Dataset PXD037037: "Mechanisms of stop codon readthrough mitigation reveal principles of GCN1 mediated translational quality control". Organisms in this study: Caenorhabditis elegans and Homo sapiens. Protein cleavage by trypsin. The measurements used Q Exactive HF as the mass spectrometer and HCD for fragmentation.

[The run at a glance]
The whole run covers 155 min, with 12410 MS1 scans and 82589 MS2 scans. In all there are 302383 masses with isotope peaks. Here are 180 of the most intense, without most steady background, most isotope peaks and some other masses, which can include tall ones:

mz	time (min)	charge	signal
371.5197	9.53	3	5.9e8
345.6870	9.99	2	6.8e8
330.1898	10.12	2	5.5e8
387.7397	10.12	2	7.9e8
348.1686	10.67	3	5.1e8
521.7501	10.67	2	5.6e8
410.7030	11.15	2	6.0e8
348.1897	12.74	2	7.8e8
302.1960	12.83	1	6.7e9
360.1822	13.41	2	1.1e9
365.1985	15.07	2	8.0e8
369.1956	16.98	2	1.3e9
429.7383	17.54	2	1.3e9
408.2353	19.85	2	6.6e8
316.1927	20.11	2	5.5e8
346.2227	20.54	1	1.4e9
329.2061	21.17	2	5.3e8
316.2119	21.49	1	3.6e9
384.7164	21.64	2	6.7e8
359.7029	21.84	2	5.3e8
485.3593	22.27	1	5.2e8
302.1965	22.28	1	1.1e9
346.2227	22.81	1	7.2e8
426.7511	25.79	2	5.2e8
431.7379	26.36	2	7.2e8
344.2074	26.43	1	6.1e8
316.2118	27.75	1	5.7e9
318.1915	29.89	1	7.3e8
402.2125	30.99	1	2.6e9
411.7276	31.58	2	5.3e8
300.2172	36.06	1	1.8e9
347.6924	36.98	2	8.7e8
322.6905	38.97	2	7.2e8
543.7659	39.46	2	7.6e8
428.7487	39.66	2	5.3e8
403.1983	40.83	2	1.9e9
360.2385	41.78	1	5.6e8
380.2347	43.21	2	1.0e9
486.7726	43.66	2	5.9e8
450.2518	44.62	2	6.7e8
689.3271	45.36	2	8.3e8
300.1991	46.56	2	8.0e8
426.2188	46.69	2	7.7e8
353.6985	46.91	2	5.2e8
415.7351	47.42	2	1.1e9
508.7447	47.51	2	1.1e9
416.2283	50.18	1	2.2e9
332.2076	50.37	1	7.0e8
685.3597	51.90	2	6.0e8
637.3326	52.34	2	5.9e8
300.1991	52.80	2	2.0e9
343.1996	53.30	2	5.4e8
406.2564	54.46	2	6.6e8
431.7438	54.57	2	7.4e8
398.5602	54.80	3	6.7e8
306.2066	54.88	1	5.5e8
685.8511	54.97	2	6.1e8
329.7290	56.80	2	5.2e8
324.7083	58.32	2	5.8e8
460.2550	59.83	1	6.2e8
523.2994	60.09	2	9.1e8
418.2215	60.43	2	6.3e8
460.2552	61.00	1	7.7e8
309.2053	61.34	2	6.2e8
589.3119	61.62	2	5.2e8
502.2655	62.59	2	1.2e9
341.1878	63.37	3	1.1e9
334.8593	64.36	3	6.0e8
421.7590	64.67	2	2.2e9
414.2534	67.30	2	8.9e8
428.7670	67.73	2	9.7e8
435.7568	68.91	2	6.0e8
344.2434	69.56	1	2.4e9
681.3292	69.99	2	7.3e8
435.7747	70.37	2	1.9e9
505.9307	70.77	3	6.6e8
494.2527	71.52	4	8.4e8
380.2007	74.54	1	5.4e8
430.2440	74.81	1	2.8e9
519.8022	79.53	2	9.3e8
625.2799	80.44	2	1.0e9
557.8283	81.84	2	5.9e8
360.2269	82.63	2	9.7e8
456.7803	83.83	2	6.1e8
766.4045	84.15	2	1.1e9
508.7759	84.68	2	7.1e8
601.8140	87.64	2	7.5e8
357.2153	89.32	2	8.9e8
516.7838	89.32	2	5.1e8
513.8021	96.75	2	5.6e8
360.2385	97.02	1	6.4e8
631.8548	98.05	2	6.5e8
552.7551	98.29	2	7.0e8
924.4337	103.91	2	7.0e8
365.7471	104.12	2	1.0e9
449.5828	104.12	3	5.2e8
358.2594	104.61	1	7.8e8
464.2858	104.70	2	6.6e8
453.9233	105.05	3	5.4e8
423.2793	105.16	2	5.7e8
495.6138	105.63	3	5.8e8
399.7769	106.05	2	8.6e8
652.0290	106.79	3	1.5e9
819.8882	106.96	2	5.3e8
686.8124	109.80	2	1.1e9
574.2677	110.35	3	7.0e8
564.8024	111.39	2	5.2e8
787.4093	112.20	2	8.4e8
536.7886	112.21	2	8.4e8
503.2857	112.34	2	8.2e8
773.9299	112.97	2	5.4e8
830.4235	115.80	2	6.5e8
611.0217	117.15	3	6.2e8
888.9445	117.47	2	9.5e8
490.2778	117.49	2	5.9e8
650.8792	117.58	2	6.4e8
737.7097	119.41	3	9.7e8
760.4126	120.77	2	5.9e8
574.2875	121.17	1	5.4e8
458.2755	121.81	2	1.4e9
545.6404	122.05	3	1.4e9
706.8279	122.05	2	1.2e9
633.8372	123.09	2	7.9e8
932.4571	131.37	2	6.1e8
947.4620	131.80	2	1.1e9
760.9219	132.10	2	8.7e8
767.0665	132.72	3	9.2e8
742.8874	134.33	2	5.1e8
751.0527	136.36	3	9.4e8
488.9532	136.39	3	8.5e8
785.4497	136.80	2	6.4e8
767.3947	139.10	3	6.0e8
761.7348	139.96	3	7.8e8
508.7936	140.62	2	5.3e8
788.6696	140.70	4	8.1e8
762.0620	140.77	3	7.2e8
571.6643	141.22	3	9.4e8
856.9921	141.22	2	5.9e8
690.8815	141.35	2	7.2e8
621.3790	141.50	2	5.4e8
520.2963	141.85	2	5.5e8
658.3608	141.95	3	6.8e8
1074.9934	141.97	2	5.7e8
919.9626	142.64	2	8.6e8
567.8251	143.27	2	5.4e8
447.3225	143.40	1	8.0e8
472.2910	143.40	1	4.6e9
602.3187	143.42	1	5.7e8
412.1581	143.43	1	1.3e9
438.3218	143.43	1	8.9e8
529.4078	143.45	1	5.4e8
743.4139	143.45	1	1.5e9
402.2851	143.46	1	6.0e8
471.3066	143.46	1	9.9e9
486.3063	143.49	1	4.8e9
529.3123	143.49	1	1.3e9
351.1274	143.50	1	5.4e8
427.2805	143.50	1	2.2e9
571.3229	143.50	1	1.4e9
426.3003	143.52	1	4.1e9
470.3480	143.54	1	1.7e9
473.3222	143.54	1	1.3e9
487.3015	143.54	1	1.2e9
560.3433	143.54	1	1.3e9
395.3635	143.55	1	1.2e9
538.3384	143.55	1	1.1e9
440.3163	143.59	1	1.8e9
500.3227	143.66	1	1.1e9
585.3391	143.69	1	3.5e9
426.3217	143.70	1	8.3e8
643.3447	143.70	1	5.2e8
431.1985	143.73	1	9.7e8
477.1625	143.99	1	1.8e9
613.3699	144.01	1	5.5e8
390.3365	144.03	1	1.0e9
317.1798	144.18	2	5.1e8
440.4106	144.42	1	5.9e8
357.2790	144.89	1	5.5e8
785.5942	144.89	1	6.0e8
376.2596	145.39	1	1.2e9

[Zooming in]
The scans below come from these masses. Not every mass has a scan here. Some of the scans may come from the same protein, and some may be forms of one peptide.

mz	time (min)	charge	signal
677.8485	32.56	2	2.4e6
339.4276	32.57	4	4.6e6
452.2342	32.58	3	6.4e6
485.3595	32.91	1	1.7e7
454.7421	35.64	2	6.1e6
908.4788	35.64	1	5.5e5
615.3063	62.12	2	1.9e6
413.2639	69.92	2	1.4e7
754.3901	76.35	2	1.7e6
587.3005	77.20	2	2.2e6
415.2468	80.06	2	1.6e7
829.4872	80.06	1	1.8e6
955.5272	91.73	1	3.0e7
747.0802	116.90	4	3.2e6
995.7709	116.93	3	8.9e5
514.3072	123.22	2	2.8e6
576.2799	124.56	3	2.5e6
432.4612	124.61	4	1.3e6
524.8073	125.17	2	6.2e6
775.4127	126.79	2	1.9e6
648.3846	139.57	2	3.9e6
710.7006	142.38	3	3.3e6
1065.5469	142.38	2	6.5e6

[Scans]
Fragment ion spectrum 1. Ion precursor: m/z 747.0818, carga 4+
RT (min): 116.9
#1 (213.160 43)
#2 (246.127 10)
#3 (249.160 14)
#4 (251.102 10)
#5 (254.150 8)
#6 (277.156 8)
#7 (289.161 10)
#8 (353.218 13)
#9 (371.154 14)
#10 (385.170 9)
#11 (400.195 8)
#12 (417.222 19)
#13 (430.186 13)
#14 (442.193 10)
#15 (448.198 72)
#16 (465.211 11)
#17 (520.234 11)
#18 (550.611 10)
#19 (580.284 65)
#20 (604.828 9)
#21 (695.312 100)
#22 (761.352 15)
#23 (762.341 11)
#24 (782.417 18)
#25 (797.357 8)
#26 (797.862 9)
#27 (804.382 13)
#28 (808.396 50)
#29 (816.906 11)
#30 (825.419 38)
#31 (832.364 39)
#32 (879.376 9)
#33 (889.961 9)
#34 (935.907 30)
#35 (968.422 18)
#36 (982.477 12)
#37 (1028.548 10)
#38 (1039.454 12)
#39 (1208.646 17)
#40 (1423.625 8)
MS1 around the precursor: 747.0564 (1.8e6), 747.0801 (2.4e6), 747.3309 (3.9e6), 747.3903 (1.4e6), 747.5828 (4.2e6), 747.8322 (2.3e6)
Assigned peaks: 289.161 y2 +NR | 417.222 y3 +Q | 580.284 y4 +Y | 695.312 y5 +D | 808.396 y6 +I | 968.422 y7 +C[Carbamidomethyl] | 448.198 b3 +FYH | 832.364 b7 | 465.211 b8++ +P | 797.357 b14++ | 935.907 b16++ +YN | 400.195 y3-NH3 | 430.186 b3-H2O | 385.170 PSEA internal | 797.862 b14++ isotope
Potential peptides:
#1 FYHPSEAPPISDHDYNFC[Carbamidomethyl]IDYQNR [90%]
Source protein: C3H1-type domain-containing protein (CELE_Y53G8AR.9, Q9N3F7)

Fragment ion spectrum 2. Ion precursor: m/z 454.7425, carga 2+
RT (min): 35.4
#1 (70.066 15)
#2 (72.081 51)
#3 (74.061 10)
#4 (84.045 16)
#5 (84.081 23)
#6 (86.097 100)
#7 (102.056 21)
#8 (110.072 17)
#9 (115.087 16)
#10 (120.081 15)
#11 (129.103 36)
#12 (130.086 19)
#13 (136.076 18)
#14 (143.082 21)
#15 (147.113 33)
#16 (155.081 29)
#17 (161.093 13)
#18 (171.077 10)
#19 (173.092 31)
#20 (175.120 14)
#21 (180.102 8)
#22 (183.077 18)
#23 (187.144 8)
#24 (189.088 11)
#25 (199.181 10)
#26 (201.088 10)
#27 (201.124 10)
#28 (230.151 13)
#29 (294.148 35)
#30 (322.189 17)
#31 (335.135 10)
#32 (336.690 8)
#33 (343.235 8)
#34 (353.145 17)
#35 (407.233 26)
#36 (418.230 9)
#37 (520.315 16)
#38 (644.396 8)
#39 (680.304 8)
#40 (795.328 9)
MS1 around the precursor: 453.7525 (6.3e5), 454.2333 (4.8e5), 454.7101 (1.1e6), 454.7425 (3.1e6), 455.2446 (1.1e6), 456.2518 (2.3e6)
Assigned peaks: 147.113 y1 +K | 294.148 y2 +M[Oxidation] | 407.233 y3 +I | 520.315 y4 +L | 201.088 b2 +EA | 129.103 y1-H2O | 130.086 y1-NH3 | 230.151 y2-CH4SO | 343.235 y3-CH4SO | 644.396 y6-CH4SO | 183.077 b2-H2O | 102.056 a1 | 173.092 a2 | 161.093 ST-CO internal | 171.077 ST-H2O internal | 189.088 ST internal | 74.061 Imm-T | 84.045 Imm-E-H2O | 84.081 Imm-K-NH3 | 86.097 Imm-L/I
Potential peptides:
#1 EASTLIM[Oxidation]K [99%]
Source protein: Probable serine/threonine-protein phosphatase PP2A regulatory subunit (paa-1, Q09543)

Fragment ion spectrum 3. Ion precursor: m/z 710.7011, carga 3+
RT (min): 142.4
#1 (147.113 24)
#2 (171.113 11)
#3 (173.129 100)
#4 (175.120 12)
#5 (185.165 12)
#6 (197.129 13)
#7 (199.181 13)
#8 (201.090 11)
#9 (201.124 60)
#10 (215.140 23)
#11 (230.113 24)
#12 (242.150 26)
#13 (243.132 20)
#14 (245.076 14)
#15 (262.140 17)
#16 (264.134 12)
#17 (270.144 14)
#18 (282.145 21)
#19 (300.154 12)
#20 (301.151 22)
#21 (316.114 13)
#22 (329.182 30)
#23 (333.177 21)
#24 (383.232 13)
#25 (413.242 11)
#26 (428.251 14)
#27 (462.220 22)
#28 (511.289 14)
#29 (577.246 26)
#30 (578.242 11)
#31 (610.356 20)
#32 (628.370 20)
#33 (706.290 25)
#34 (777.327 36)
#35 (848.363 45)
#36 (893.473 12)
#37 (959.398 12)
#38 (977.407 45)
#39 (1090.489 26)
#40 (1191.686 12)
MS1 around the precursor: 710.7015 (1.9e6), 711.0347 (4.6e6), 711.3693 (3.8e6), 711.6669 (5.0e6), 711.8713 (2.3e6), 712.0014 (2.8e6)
Assigned peaks: 147.113 y1 +K | 262.140 y2 +D | 333.177 y3 +A | 462.220 y4 +E | 577.246 y5 +D | 706.290 y6 +E | 777.327 y7 +A | 848.363 y8 +A | 977.407 y9 +E | 1090.489 y10 +I | 201.124 b2 +TV | 628.370 b6 | 959.398 y9-H2O | 270.144 b3-H2O | 383.232 b4-H2O | 511.289 b5-H2O | 610.356 b6-H2O | 173.129 a2 | 197.129 VP internal | 215.140 TI internal | 242.150 LQ internal | 243.132 IE internal | 245.076 ED internal | 282.145 PTT-H2O internal | 300.154 PTT internal | 316.114 AED internal | 329.182 SLQ internal | 413.242 PTTI internal | 428.251 VSLQ internal
Potential peptides:
#1 TVSLQVPTTIIEAAEDEADK [99%]
Source protein: Ammonium transporter (amt-4, Q17663)

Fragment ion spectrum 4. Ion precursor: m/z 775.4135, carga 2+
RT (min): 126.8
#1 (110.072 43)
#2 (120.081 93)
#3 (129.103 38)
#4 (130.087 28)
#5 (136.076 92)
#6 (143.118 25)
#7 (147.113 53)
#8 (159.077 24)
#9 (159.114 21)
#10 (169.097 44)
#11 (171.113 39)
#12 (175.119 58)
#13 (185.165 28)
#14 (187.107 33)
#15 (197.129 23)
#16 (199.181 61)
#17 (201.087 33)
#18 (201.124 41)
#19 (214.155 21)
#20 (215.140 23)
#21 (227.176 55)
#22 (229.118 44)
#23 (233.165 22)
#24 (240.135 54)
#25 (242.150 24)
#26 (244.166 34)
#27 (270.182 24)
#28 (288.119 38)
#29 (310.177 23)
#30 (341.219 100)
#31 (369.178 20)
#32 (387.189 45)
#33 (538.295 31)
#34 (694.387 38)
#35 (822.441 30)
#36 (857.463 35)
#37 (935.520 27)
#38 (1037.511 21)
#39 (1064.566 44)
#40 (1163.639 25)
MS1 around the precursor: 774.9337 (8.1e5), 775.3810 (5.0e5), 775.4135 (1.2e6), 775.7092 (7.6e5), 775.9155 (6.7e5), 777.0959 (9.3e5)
Assigned peaks: 147.113 y1 +K | 310.177 y2 +Y | 538.295 y4 +DI | 822.441 y7 +NGL | 935.520 y8 +I | 1064.566 y9 +E | 1163.639 y10 +V | 187.107 b2 +VS | 387.189 b4 +AE | 129.103 y1-H2O | 130.087 y1-NH3 | 169.097 b2-H2O | 240.135 b3-H2O | 369.178 b4-H2O | 159.114 a2 | 288.119 SAE internal | 136.076 Imm-Y
Potential peptides:
#1 VSAEVEINGLDIYK [99%]
Source protein: Ammonium transporter (amt-4, Q17663)

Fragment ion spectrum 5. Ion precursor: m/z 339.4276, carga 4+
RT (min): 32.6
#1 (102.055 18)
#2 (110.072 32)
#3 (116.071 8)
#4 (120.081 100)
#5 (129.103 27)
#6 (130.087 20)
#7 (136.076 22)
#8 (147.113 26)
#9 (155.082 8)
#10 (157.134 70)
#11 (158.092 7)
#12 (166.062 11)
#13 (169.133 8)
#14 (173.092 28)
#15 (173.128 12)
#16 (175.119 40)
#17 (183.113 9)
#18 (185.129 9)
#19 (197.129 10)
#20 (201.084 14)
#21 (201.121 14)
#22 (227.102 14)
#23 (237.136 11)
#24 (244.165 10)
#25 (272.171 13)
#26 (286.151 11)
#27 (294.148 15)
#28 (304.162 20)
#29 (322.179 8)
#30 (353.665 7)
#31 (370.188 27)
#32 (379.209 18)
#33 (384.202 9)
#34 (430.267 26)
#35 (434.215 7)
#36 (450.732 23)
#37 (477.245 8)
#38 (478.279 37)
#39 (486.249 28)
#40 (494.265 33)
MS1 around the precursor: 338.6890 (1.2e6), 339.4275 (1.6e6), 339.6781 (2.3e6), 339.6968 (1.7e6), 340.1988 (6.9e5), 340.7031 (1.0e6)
Assigned peaks: 175.119 y1 +R | 304.162 y2 +E | 450.732 y7++ | 486.249 y8++ +A | 370.188 y9+++ +H | 384.202 b3 +FVH | 158.092 y1-NH3 | 286.151 y2-H2O | 477.245 y8-H2O++ | 102.055 Imm-E | 110.072 Imm-H | 120.081 Imm-F
Potential peptides:
#1 FVHAPRDEVER [99%]
Source protein: C3H1-type domain-containing protein (CELE_Y53G8AR.9, Q9N3F7)

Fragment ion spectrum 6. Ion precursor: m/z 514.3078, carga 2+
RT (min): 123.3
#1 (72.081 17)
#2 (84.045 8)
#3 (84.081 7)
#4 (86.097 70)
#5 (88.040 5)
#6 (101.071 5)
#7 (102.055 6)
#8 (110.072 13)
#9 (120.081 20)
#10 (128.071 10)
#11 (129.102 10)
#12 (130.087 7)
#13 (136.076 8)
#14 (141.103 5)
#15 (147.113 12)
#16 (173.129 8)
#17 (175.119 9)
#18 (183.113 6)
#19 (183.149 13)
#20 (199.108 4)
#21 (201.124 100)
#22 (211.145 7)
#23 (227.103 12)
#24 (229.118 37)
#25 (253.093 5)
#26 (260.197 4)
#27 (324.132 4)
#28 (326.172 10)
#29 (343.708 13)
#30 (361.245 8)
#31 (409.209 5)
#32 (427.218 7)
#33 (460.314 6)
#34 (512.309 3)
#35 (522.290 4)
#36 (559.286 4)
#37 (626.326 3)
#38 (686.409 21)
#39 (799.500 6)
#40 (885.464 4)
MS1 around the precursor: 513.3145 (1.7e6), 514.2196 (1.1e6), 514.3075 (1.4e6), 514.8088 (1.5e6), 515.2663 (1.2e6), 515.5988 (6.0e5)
Assigned peaks: 147.113 y1 +K | 260.197 y2 +L | 361.245 y3 +T | 460.314 y4 +V | 686.409 y6 +PE | 343.708 y6++ | 799.500 y7 +L | 229.118 b2 +DI | 129.102 y1-H2O | 130.087 y1-NH3 | 88.040 a1 | 201.124 a2 | 183.149 LP-CO internal | 199.108 PE-CO internal | 211.145 LP internal | 227.103 PE internal | 326.172 PEV internal | 427.218 PEVT internal | 72.081 Imm-V | 84.045 Imm-E-H2O | 84.081 Imm-K-NH3 | 86.097 Imm-L/I | 102.055 Imm-E
Potential peptides:
#1 DILPEVTLK [99%]
Source protein: Medium-chain acyl-CoA ligase ACSF2, mitochondrial (acs-1, Q9UAV8)

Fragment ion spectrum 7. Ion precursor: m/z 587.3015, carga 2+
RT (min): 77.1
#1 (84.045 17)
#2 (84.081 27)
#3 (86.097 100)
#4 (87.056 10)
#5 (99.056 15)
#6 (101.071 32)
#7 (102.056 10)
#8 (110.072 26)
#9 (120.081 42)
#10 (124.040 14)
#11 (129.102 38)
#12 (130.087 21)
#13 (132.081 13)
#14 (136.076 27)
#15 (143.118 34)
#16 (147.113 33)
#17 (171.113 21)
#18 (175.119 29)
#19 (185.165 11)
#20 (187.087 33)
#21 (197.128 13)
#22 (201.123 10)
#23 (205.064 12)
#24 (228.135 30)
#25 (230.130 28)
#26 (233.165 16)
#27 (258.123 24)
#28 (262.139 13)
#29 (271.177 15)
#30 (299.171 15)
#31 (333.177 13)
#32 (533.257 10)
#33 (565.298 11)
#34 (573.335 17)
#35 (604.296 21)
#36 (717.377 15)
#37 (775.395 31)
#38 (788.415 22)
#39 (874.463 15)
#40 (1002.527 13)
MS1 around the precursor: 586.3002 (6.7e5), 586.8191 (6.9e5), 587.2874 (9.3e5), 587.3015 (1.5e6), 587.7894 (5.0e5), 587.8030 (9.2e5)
Assigned peaks: 147.113 y1 +K | 262.139 y2 +D | 333.177 y3 +A | 533.257 y5 +AE | 604.296 y6 +A | 717.377 y7 +I | 788.415 y8 +A | 258.123 b2 +AW | 129.102 y1-H2O | 130.087 y1-NH3 | 230.130 a2 | 84.045 Imm-E-H2O | 84.081 Imm-K-NH3 | 86.097 Imm-L/I | 101.071 Imm-Q | 102.056 Imm-E
Potential peptides:
#1 AWQAIAAEADK [99%]
Source protein: Uncharacterized protein C16C10.8 (C16C10.8, Q09464)
Probably mixed in: GLGAVSDTISPR (2+), giving 171.113 b2 | 175.119 y1 | 228.135 b3 | 299.171 b4 | 573.335 y5 | 775.395 y7 | 874.463 y8 | 1002.527 y10

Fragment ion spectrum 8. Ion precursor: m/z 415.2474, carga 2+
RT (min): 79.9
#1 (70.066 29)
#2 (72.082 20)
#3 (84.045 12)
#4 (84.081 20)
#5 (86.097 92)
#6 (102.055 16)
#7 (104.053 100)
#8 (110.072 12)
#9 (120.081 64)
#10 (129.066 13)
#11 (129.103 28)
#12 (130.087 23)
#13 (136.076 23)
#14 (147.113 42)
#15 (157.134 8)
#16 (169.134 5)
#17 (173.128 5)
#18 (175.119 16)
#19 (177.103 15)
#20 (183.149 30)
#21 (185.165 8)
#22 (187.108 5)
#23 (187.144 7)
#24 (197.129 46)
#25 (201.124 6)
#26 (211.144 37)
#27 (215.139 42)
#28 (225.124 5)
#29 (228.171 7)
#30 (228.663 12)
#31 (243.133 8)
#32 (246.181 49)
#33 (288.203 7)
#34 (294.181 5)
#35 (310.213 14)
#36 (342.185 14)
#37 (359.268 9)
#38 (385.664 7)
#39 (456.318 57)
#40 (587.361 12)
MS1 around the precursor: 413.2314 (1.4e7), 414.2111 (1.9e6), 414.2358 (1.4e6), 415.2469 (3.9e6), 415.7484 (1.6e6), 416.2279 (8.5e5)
Assigned peaks: 147.113 y1 +K | 246.181 y2 +V | 359.268 y3 +I | 456.318 y4 +P | 228.663 y4++ | 587.361 y5 +M | 294.181 y5++ | 243.133 b2 +EI | 129.103 y1-H2O | 130.087 y1-NH3 | 228.171 y2-H2O | 225.124 b2-H2O | 102.055 a1 | 215.139 a2 | 183.149 PI-CO internal | 211.144 PI internal | 310.213 PIV internal | 342.185 IMP internal | 70.066 Imm-P | 72.082 Imm-V | 84.045 Imm-E-H2O | 84.081 Imm-K-NH3 | 86.097 Imm-L/I | 104.053 Imm-M
Potential peptides:
#1 EIMPIVK [95%]
Source protein: Probable serine/threonine-protein phosphatase PP2A regulatory subunit (paa-1, Q09543)

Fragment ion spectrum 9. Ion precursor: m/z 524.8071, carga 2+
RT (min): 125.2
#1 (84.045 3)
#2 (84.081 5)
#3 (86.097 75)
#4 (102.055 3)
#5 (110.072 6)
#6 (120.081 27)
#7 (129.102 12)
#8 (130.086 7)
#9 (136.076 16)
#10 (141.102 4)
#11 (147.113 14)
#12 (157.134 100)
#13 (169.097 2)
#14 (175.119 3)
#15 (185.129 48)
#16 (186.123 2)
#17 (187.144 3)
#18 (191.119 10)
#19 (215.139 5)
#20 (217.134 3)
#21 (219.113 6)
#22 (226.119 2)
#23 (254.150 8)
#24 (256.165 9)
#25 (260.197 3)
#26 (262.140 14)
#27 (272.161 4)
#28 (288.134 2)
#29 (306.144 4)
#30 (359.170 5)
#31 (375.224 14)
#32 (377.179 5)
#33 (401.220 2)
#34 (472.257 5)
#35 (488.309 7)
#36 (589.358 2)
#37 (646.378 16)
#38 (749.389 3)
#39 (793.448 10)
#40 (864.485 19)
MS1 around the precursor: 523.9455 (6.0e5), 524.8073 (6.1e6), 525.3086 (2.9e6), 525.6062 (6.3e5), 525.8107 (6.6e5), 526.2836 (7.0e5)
Assigned peaks: 147.113 y1 +K | 262.140 y2 +D | 375.224 y3 +L | 488.309 y4 +L | 589.358 y5 +T | 646.378 y6 +G | 793.448 y7 +F | 864.485 y8 +A | 185.129 b2 +AI | 256.165 b3 +A | 129.102 y1-H2O | 130.086 y1-NH3 | 157.134 a2 | 187.144 TL-CO internal | 191.119 AF-CO internal | 215.139 TL internal | 219.113 AF internal | 254.150 GTL-H2O internal | 272.161 GTL internal | 288.134 FGT-H2O internal | 306.144 FGT internal | 377.179 AFGT internal | 84.081 Imm-K-NH3 | 86.097 Imm-L/I | 120.081 Imm-F
Potential peptides:
#1 AIAFGTLLDK [99%]
Source protein: Probable serine/threonine-protein phosphatase PP2A regulatory subunit (paa-1, Q09543)

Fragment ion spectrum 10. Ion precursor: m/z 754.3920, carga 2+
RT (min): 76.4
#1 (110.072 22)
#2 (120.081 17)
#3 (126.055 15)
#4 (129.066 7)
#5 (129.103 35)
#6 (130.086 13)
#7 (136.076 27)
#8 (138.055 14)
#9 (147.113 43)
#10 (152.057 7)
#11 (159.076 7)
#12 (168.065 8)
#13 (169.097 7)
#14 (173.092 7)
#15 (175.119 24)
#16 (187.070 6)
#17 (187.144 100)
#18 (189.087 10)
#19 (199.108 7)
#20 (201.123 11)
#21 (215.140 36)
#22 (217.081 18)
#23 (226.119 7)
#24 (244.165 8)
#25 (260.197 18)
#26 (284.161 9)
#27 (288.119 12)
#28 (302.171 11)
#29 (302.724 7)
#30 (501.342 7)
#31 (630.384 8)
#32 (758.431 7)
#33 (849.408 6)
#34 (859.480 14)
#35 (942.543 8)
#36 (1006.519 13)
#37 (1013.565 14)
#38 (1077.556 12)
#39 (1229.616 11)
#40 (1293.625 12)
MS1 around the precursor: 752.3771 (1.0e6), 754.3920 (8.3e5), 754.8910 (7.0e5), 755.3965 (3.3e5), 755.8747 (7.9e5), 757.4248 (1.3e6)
Assigned peaks: 147.113 y1 +K | 260.197 y2 +L | 501.342 y4 +QI | 630.384 y5 +E | 758.431 y6 +Q | 859.480 y7 +T | 1006.519 y8 +M[Oxidation] | 1077.556 y9 +A | 1293.625 y11 +SE | 215.140 b2 +TL | 302.171 b3 +S | 129.103 y1-H2O | 130.086 y1-NH3 | 1013.565 y9-CH4SO | 284.161 b3-H2O | 187.144 a2 | 189.087 SE-CO internal | 201.123 LS internal | 217.081 SE internal | 288.119 SEA internal
Potential peptides:
#1 TLSEAM[Oxidation]TQEQILK [99%]
Source protein: Probable serine/threonine-protein phosphatase PP2A regulatory subunit (paa-1, Q09543)

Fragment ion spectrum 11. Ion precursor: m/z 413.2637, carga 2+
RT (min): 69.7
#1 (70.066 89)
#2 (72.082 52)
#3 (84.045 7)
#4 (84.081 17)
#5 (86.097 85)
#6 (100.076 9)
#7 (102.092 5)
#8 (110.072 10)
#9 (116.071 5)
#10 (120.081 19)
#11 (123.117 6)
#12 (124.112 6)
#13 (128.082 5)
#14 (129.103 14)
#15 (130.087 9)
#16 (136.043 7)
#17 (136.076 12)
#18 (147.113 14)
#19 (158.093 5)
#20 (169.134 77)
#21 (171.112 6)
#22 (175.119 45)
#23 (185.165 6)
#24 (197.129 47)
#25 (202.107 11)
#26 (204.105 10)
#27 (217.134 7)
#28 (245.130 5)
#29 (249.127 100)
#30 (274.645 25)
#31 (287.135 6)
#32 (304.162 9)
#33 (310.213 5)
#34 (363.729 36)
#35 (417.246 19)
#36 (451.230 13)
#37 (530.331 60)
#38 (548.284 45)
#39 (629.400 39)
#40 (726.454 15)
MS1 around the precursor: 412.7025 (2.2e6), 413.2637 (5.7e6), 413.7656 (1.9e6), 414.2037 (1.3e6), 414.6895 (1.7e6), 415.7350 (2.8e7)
Assigned peaks: 175.119 y1 +R | 304.162 y2 +E | 417.246 y3 +I | 530.331 y4 +I | 629.400 y5 +V | 726.454 y6 +P | 363.729 y6++ | 197.129 b2 +VP | 158.093 y1-NH3 | 287.135 y2-NH3 | 169.134 a2 | 310.213 PVI internal | 70.066 Imm-P | 72.082 Imm-V | 84.045 Imm-E-H2O | 86.097 Imm-L/I
Potential peptides:
#1 VPVIIER [99%]
Source protein: Protein lgg-2 (lgg-2, Q23536)

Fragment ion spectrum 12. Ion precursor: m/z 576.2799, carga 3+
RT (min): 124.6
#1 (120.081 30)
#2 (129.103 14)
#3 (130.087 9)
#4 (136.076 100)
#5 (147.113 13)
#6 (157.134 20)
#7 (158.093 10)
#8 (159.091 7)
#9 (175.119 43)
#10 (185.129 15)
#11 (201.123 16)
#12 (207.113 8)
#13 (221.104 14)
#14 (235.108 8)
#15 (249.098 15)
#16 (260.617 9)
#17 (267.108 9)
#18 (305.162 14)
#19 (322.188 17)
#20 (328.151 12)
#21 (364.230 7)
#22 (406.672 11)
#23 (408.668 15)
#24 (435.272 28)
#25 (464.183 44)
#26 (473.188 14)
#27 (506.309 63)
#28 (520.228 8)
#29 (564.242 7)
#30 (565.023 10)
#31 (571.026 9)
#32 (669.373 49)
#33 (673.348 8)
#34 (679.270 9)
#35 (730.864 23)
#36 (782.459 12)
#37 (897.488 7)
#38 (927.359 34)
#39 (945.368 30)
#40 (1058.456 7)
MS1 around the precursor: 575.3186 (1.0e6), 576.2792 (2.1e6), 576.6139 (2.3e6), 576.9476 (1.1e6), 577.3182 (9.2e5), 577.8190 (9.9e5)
Assigned peaks: 175.119 y1 +R | 322.188 y2 +F | 435.272 y3 +L | 506.309 y4 +A | 669.373 y5 +Y | 782.459 y6 +L | 897.488 y7 +D | 673.348 y10++ +RYE | 730.864 y11++ +D | 267.108 b2 +EH | 945.368 b7 | 473.188 b7++ | 1058.456 b8 +L | 158.093 y1-NH3 | 305.162 y2-NH3 | 249.098 b2-H2O | 520.228 b4-H2O | 260.617 b4-H2O++ | 406.672 b6-H2O++ | 927.359 b7-H2O | 464.183 b7-H2O++ | 157.134 AL-CO internal | 185.129 AL internal | 207.113 YA-CO internal | 235.108 YA internal | 564.242 DRYE internal | 120.081 Imm-F | 136.076 Imm-Y
Potential peptides:
#1 EHDRYEDLYALFR [99%]
Source protein: C3H1-type domain-containing protein (CELE_Y53G8AR.9, Q9N3F7)

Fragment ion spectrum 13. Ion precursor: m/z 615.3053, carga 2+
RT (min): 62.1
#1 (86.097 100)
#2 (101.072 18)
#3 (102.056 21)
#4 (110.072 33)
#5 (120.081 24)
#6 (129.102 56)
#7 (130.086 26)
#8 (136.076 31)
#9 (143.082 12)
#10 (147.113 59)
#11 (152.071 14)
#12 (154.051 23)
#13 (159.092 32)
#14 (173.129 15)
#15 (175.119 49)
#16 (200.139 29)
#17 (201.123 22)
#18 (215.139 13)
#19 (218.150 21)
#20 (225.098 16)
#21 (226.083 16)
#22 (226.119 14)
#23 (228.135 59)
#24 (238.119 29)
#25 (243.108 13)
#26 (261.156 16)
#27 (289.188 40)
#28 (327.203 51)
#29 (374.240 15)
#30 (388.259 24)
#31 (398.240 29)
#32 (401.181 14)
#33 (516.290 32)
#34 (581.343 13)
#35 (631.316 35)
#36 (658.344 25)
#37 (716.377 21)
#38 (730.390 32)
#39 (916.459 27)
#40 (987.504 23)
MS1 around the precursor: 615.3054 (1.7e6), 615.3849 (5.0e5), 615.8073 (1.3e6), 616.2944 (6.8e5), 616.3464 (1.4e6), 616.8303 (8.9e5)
Assigned peaks: 175.119 y1 +R | 516.290 y4 +QVN | 631.316 y5 +D | 730.390 y6 +V | 916.459 y7 +W | 987.504 y8 +A | 243.108 b2 +QN | 225.098 b2-H2O | 226.083 b2-NH3 | 101.072 a1 | 401.181 WVD internal | 159.092 Imm-W
Potential peptides:
#1 QNAWVDQVNR [99%]
Source protein: Uncharacterized protein C16C10.8 (C16C10.8, Q09464)

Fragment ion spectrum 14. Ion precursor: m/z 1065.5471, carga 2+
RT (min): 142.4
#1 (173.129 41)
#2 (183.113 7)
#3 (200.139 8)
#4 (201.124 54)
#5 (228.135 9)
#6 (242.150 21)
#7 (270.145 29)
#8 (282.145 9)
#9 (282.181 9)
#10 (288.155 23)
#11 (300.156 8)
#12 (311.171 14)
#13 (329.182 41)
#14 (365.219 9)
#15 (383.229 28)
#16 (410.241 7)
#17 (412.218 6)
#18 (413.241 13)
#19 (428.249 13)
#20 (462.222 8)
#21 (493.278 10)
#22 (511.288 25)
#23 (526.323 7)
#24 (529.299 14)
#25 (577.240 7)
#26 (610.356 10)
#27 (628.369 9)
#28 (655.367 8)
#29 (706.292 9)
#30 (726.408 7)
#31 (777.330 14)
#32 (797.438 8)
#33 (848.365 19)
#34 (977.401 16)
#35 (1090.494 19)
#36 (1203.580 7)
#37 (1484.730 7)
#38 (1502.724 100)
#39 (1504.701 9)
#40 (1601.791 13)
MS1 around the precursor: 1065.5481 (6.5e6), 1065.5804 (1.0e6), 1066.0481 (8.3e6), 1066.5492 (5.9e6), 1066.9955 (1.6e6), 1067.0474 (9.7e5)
The same neutral mass as scan 3, at another charge and at about the same time. The peaks in common include that scan's b6, y4, y5, y6, y7, y8, y9 and y10.
Assigned peaks: 462.222 y4 | 577.240 y5 +D | 706.292 y6 +E | 777.330 y7 +A | 848.365 y8 +A | 977.401 y9 +E | 1090.494 y10 +I | 1203.580 y11 +I | 1502.724 y14 +PTT | 1601.791 y15 +V | 201.124 b2 +TV | 288.155 b3 +S | 529.299 b5 +LQ | 628.369 b6 +V | 1484.730 y14-H2O | 183.113 b2-H2O | 270.145 b3-H2O | 383.229 b4-H2O | 511.288 b5-H2O | 610.356 b6-H2O | 173.129 a2 | 200.139 QV-CO internal | 228.135 QV internal | 242.150 LQ internal | 282.145 PTT-H2O internal | 300.156 PTT internal | 311.171 SLQ-H2O internal | 329.182 SLQ internal | 413.241 PTTI internal | 428.249 VSLQ internal | 526.323 PTTII internal | 655.367 PTTIIE internal
Potential peptides:
#1 TVSLQVPTTIIEAAEDEADK [99%]
Source protein: Ammonium transporter (amt-4, Q17663)

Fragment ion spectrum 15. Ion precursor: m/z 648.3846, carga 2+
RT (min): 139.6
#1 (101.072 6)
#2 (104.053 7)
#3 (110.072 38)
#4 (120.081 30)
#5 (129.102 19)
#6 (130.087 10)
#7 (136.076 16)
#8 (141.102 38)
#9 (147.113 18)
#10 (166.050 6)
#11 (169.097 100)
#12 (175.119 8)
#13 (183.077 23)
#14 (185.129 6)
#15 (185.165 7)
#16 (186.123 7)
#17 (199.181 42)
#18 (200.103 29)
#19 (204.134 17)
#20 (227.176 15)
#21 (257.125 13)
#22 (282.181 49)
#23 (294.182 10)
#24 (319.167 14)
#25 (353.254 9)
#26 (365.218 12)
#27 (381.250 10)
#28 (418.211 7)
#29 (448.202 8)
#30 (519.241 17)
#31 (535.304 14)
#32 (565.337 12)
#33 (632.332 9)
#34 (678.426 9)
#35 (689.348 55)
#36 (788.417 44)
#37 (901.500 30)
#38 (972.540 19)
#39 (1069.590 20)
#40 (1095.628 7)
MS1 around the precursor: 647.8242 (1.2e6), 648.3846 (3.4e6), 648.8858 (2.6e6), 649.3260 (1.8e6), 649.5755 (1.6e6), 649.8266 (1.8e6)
Assigned peaks: 147.113 y1 +K | 204.134 y2 +G | 448.202 y4 +ED | 519.241 y5 +A | 632.332 y6 +L | 689.348 y7 +G | 788.417 y8 +V | 901.500 y9 +I | 972.540 y10 +A | 1069.590 y11 +P | 535.304 y11++ | 227.176 b2 +LL | 129.102 y1-H2O | 130.087 y1-NH3 | 186.123 y2-H2O | 199.181 a2 | 141.102 PA-CO internal | 169.097 PA internal | 185.129 AI internal | 282.181 LPA internal | 381.250 PAIV internal
Potential peptides:
#1 LLPAIVGLAEDGK [99%]
Source protein: Probable serine/threonine-protein phosphatase PP2A regulatory subunit (paa-1, Q09543)

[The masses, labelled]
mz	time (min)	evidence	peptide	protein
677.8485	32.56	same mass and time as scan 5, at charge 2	FVHAPRDEVER	C3H1-type domain-containing protein (Q9N3F7)
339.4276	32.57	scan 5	FVHAPRDEVER	C3H1-type domain-containing protein (Q9N3F7)
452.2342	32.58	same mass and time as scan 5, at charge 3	FVHAPRDEVER	C3H1-type domain-containing protein (Q9N3F7)
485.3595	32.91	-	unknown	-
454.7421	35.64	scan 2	EASTLIM[Oxidation]K	paa-1
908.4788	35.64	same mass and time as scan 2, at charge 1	EASTLIM[Oxidation]K	paa-1
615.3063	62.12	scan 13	QNAWVDQVNR	C16C10.8
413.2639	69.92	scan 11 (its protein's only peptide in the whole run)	VPVIIER	lgg-2 (rests on one peptide)
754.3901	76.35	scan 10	TLSEAM[Oxidation]TQEQILK	paa-1
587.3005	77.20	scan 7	AWQAIAAEADK	C16C10.8
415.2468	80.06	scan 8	EIMPIVK	paa-1
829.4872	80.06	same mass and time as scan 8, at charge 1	EIMPIVK	paa-1
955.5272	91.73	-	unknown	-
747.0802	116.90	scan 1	FYHPSEAPPISDHDYNFC[Carbamidomethyl]IDYQNR	C3H1-type domain-containing protein (Q9N3F7)
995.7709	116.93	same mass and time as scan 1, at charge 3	FYHPSEAPPISDHDYNFC[Carbamidomethyl]IDYQNR	C3H1-type domain-containing protein (Q9N3F7)
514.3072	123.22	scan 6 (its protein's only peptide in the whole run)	DILPEVTLK	acs-1 (rests on one peptide)
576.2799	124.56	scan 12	EHDRYEDLYALFR	C3H1-type domain-containing protein (Q9N3F7)
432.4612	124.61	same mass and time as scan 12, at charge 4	EHDRYEDLYALFR	C3H1-type domain-containing protein (Q9N3F7)
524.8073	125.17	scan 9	AIAFGTLLDK	paa-1
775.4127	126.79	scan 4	VSAEVEINGLDIYK	amt-4
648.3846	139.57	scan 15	LLPAIVGLAEDGK	paa-1
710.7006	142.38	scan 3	TVSLQVPTTIIEAAEDEADK	amt-4
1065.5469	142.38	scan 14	TVSLQVPTTIIEAAEDEADK	amt-4

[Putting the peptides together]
- Scans 1, 5 and 12: 3 peptides of C3H1-type domain-containing protein (CELE_Y53G8AR.9, Q9N3F7). These scans cover residues 75-98, 107-117 and 270-282 of its 315 residues.
- Scans 2, 8, 9, 10 and 15: 5 peptides of Probable serine/threonine-protein phosphatase PP2A regulatory subunit (paa-1, Q09543). These scans cover residues 230-239, 406-418, 462-469 and 509-528 of its 590 residues.
- Scans 3, 4 and 14: 2 peptides of Ammonium transporter (amt-4, Q17663). These scans cover residues 429-442 and 551-570 of its 577 residues.
- Scans 7 and 13: 2 peptides of Uncharacterized protein C16C10.8 (C16C10.8, Q09464). These scans cover residues 73-82 and 131-141 of its 253 residues.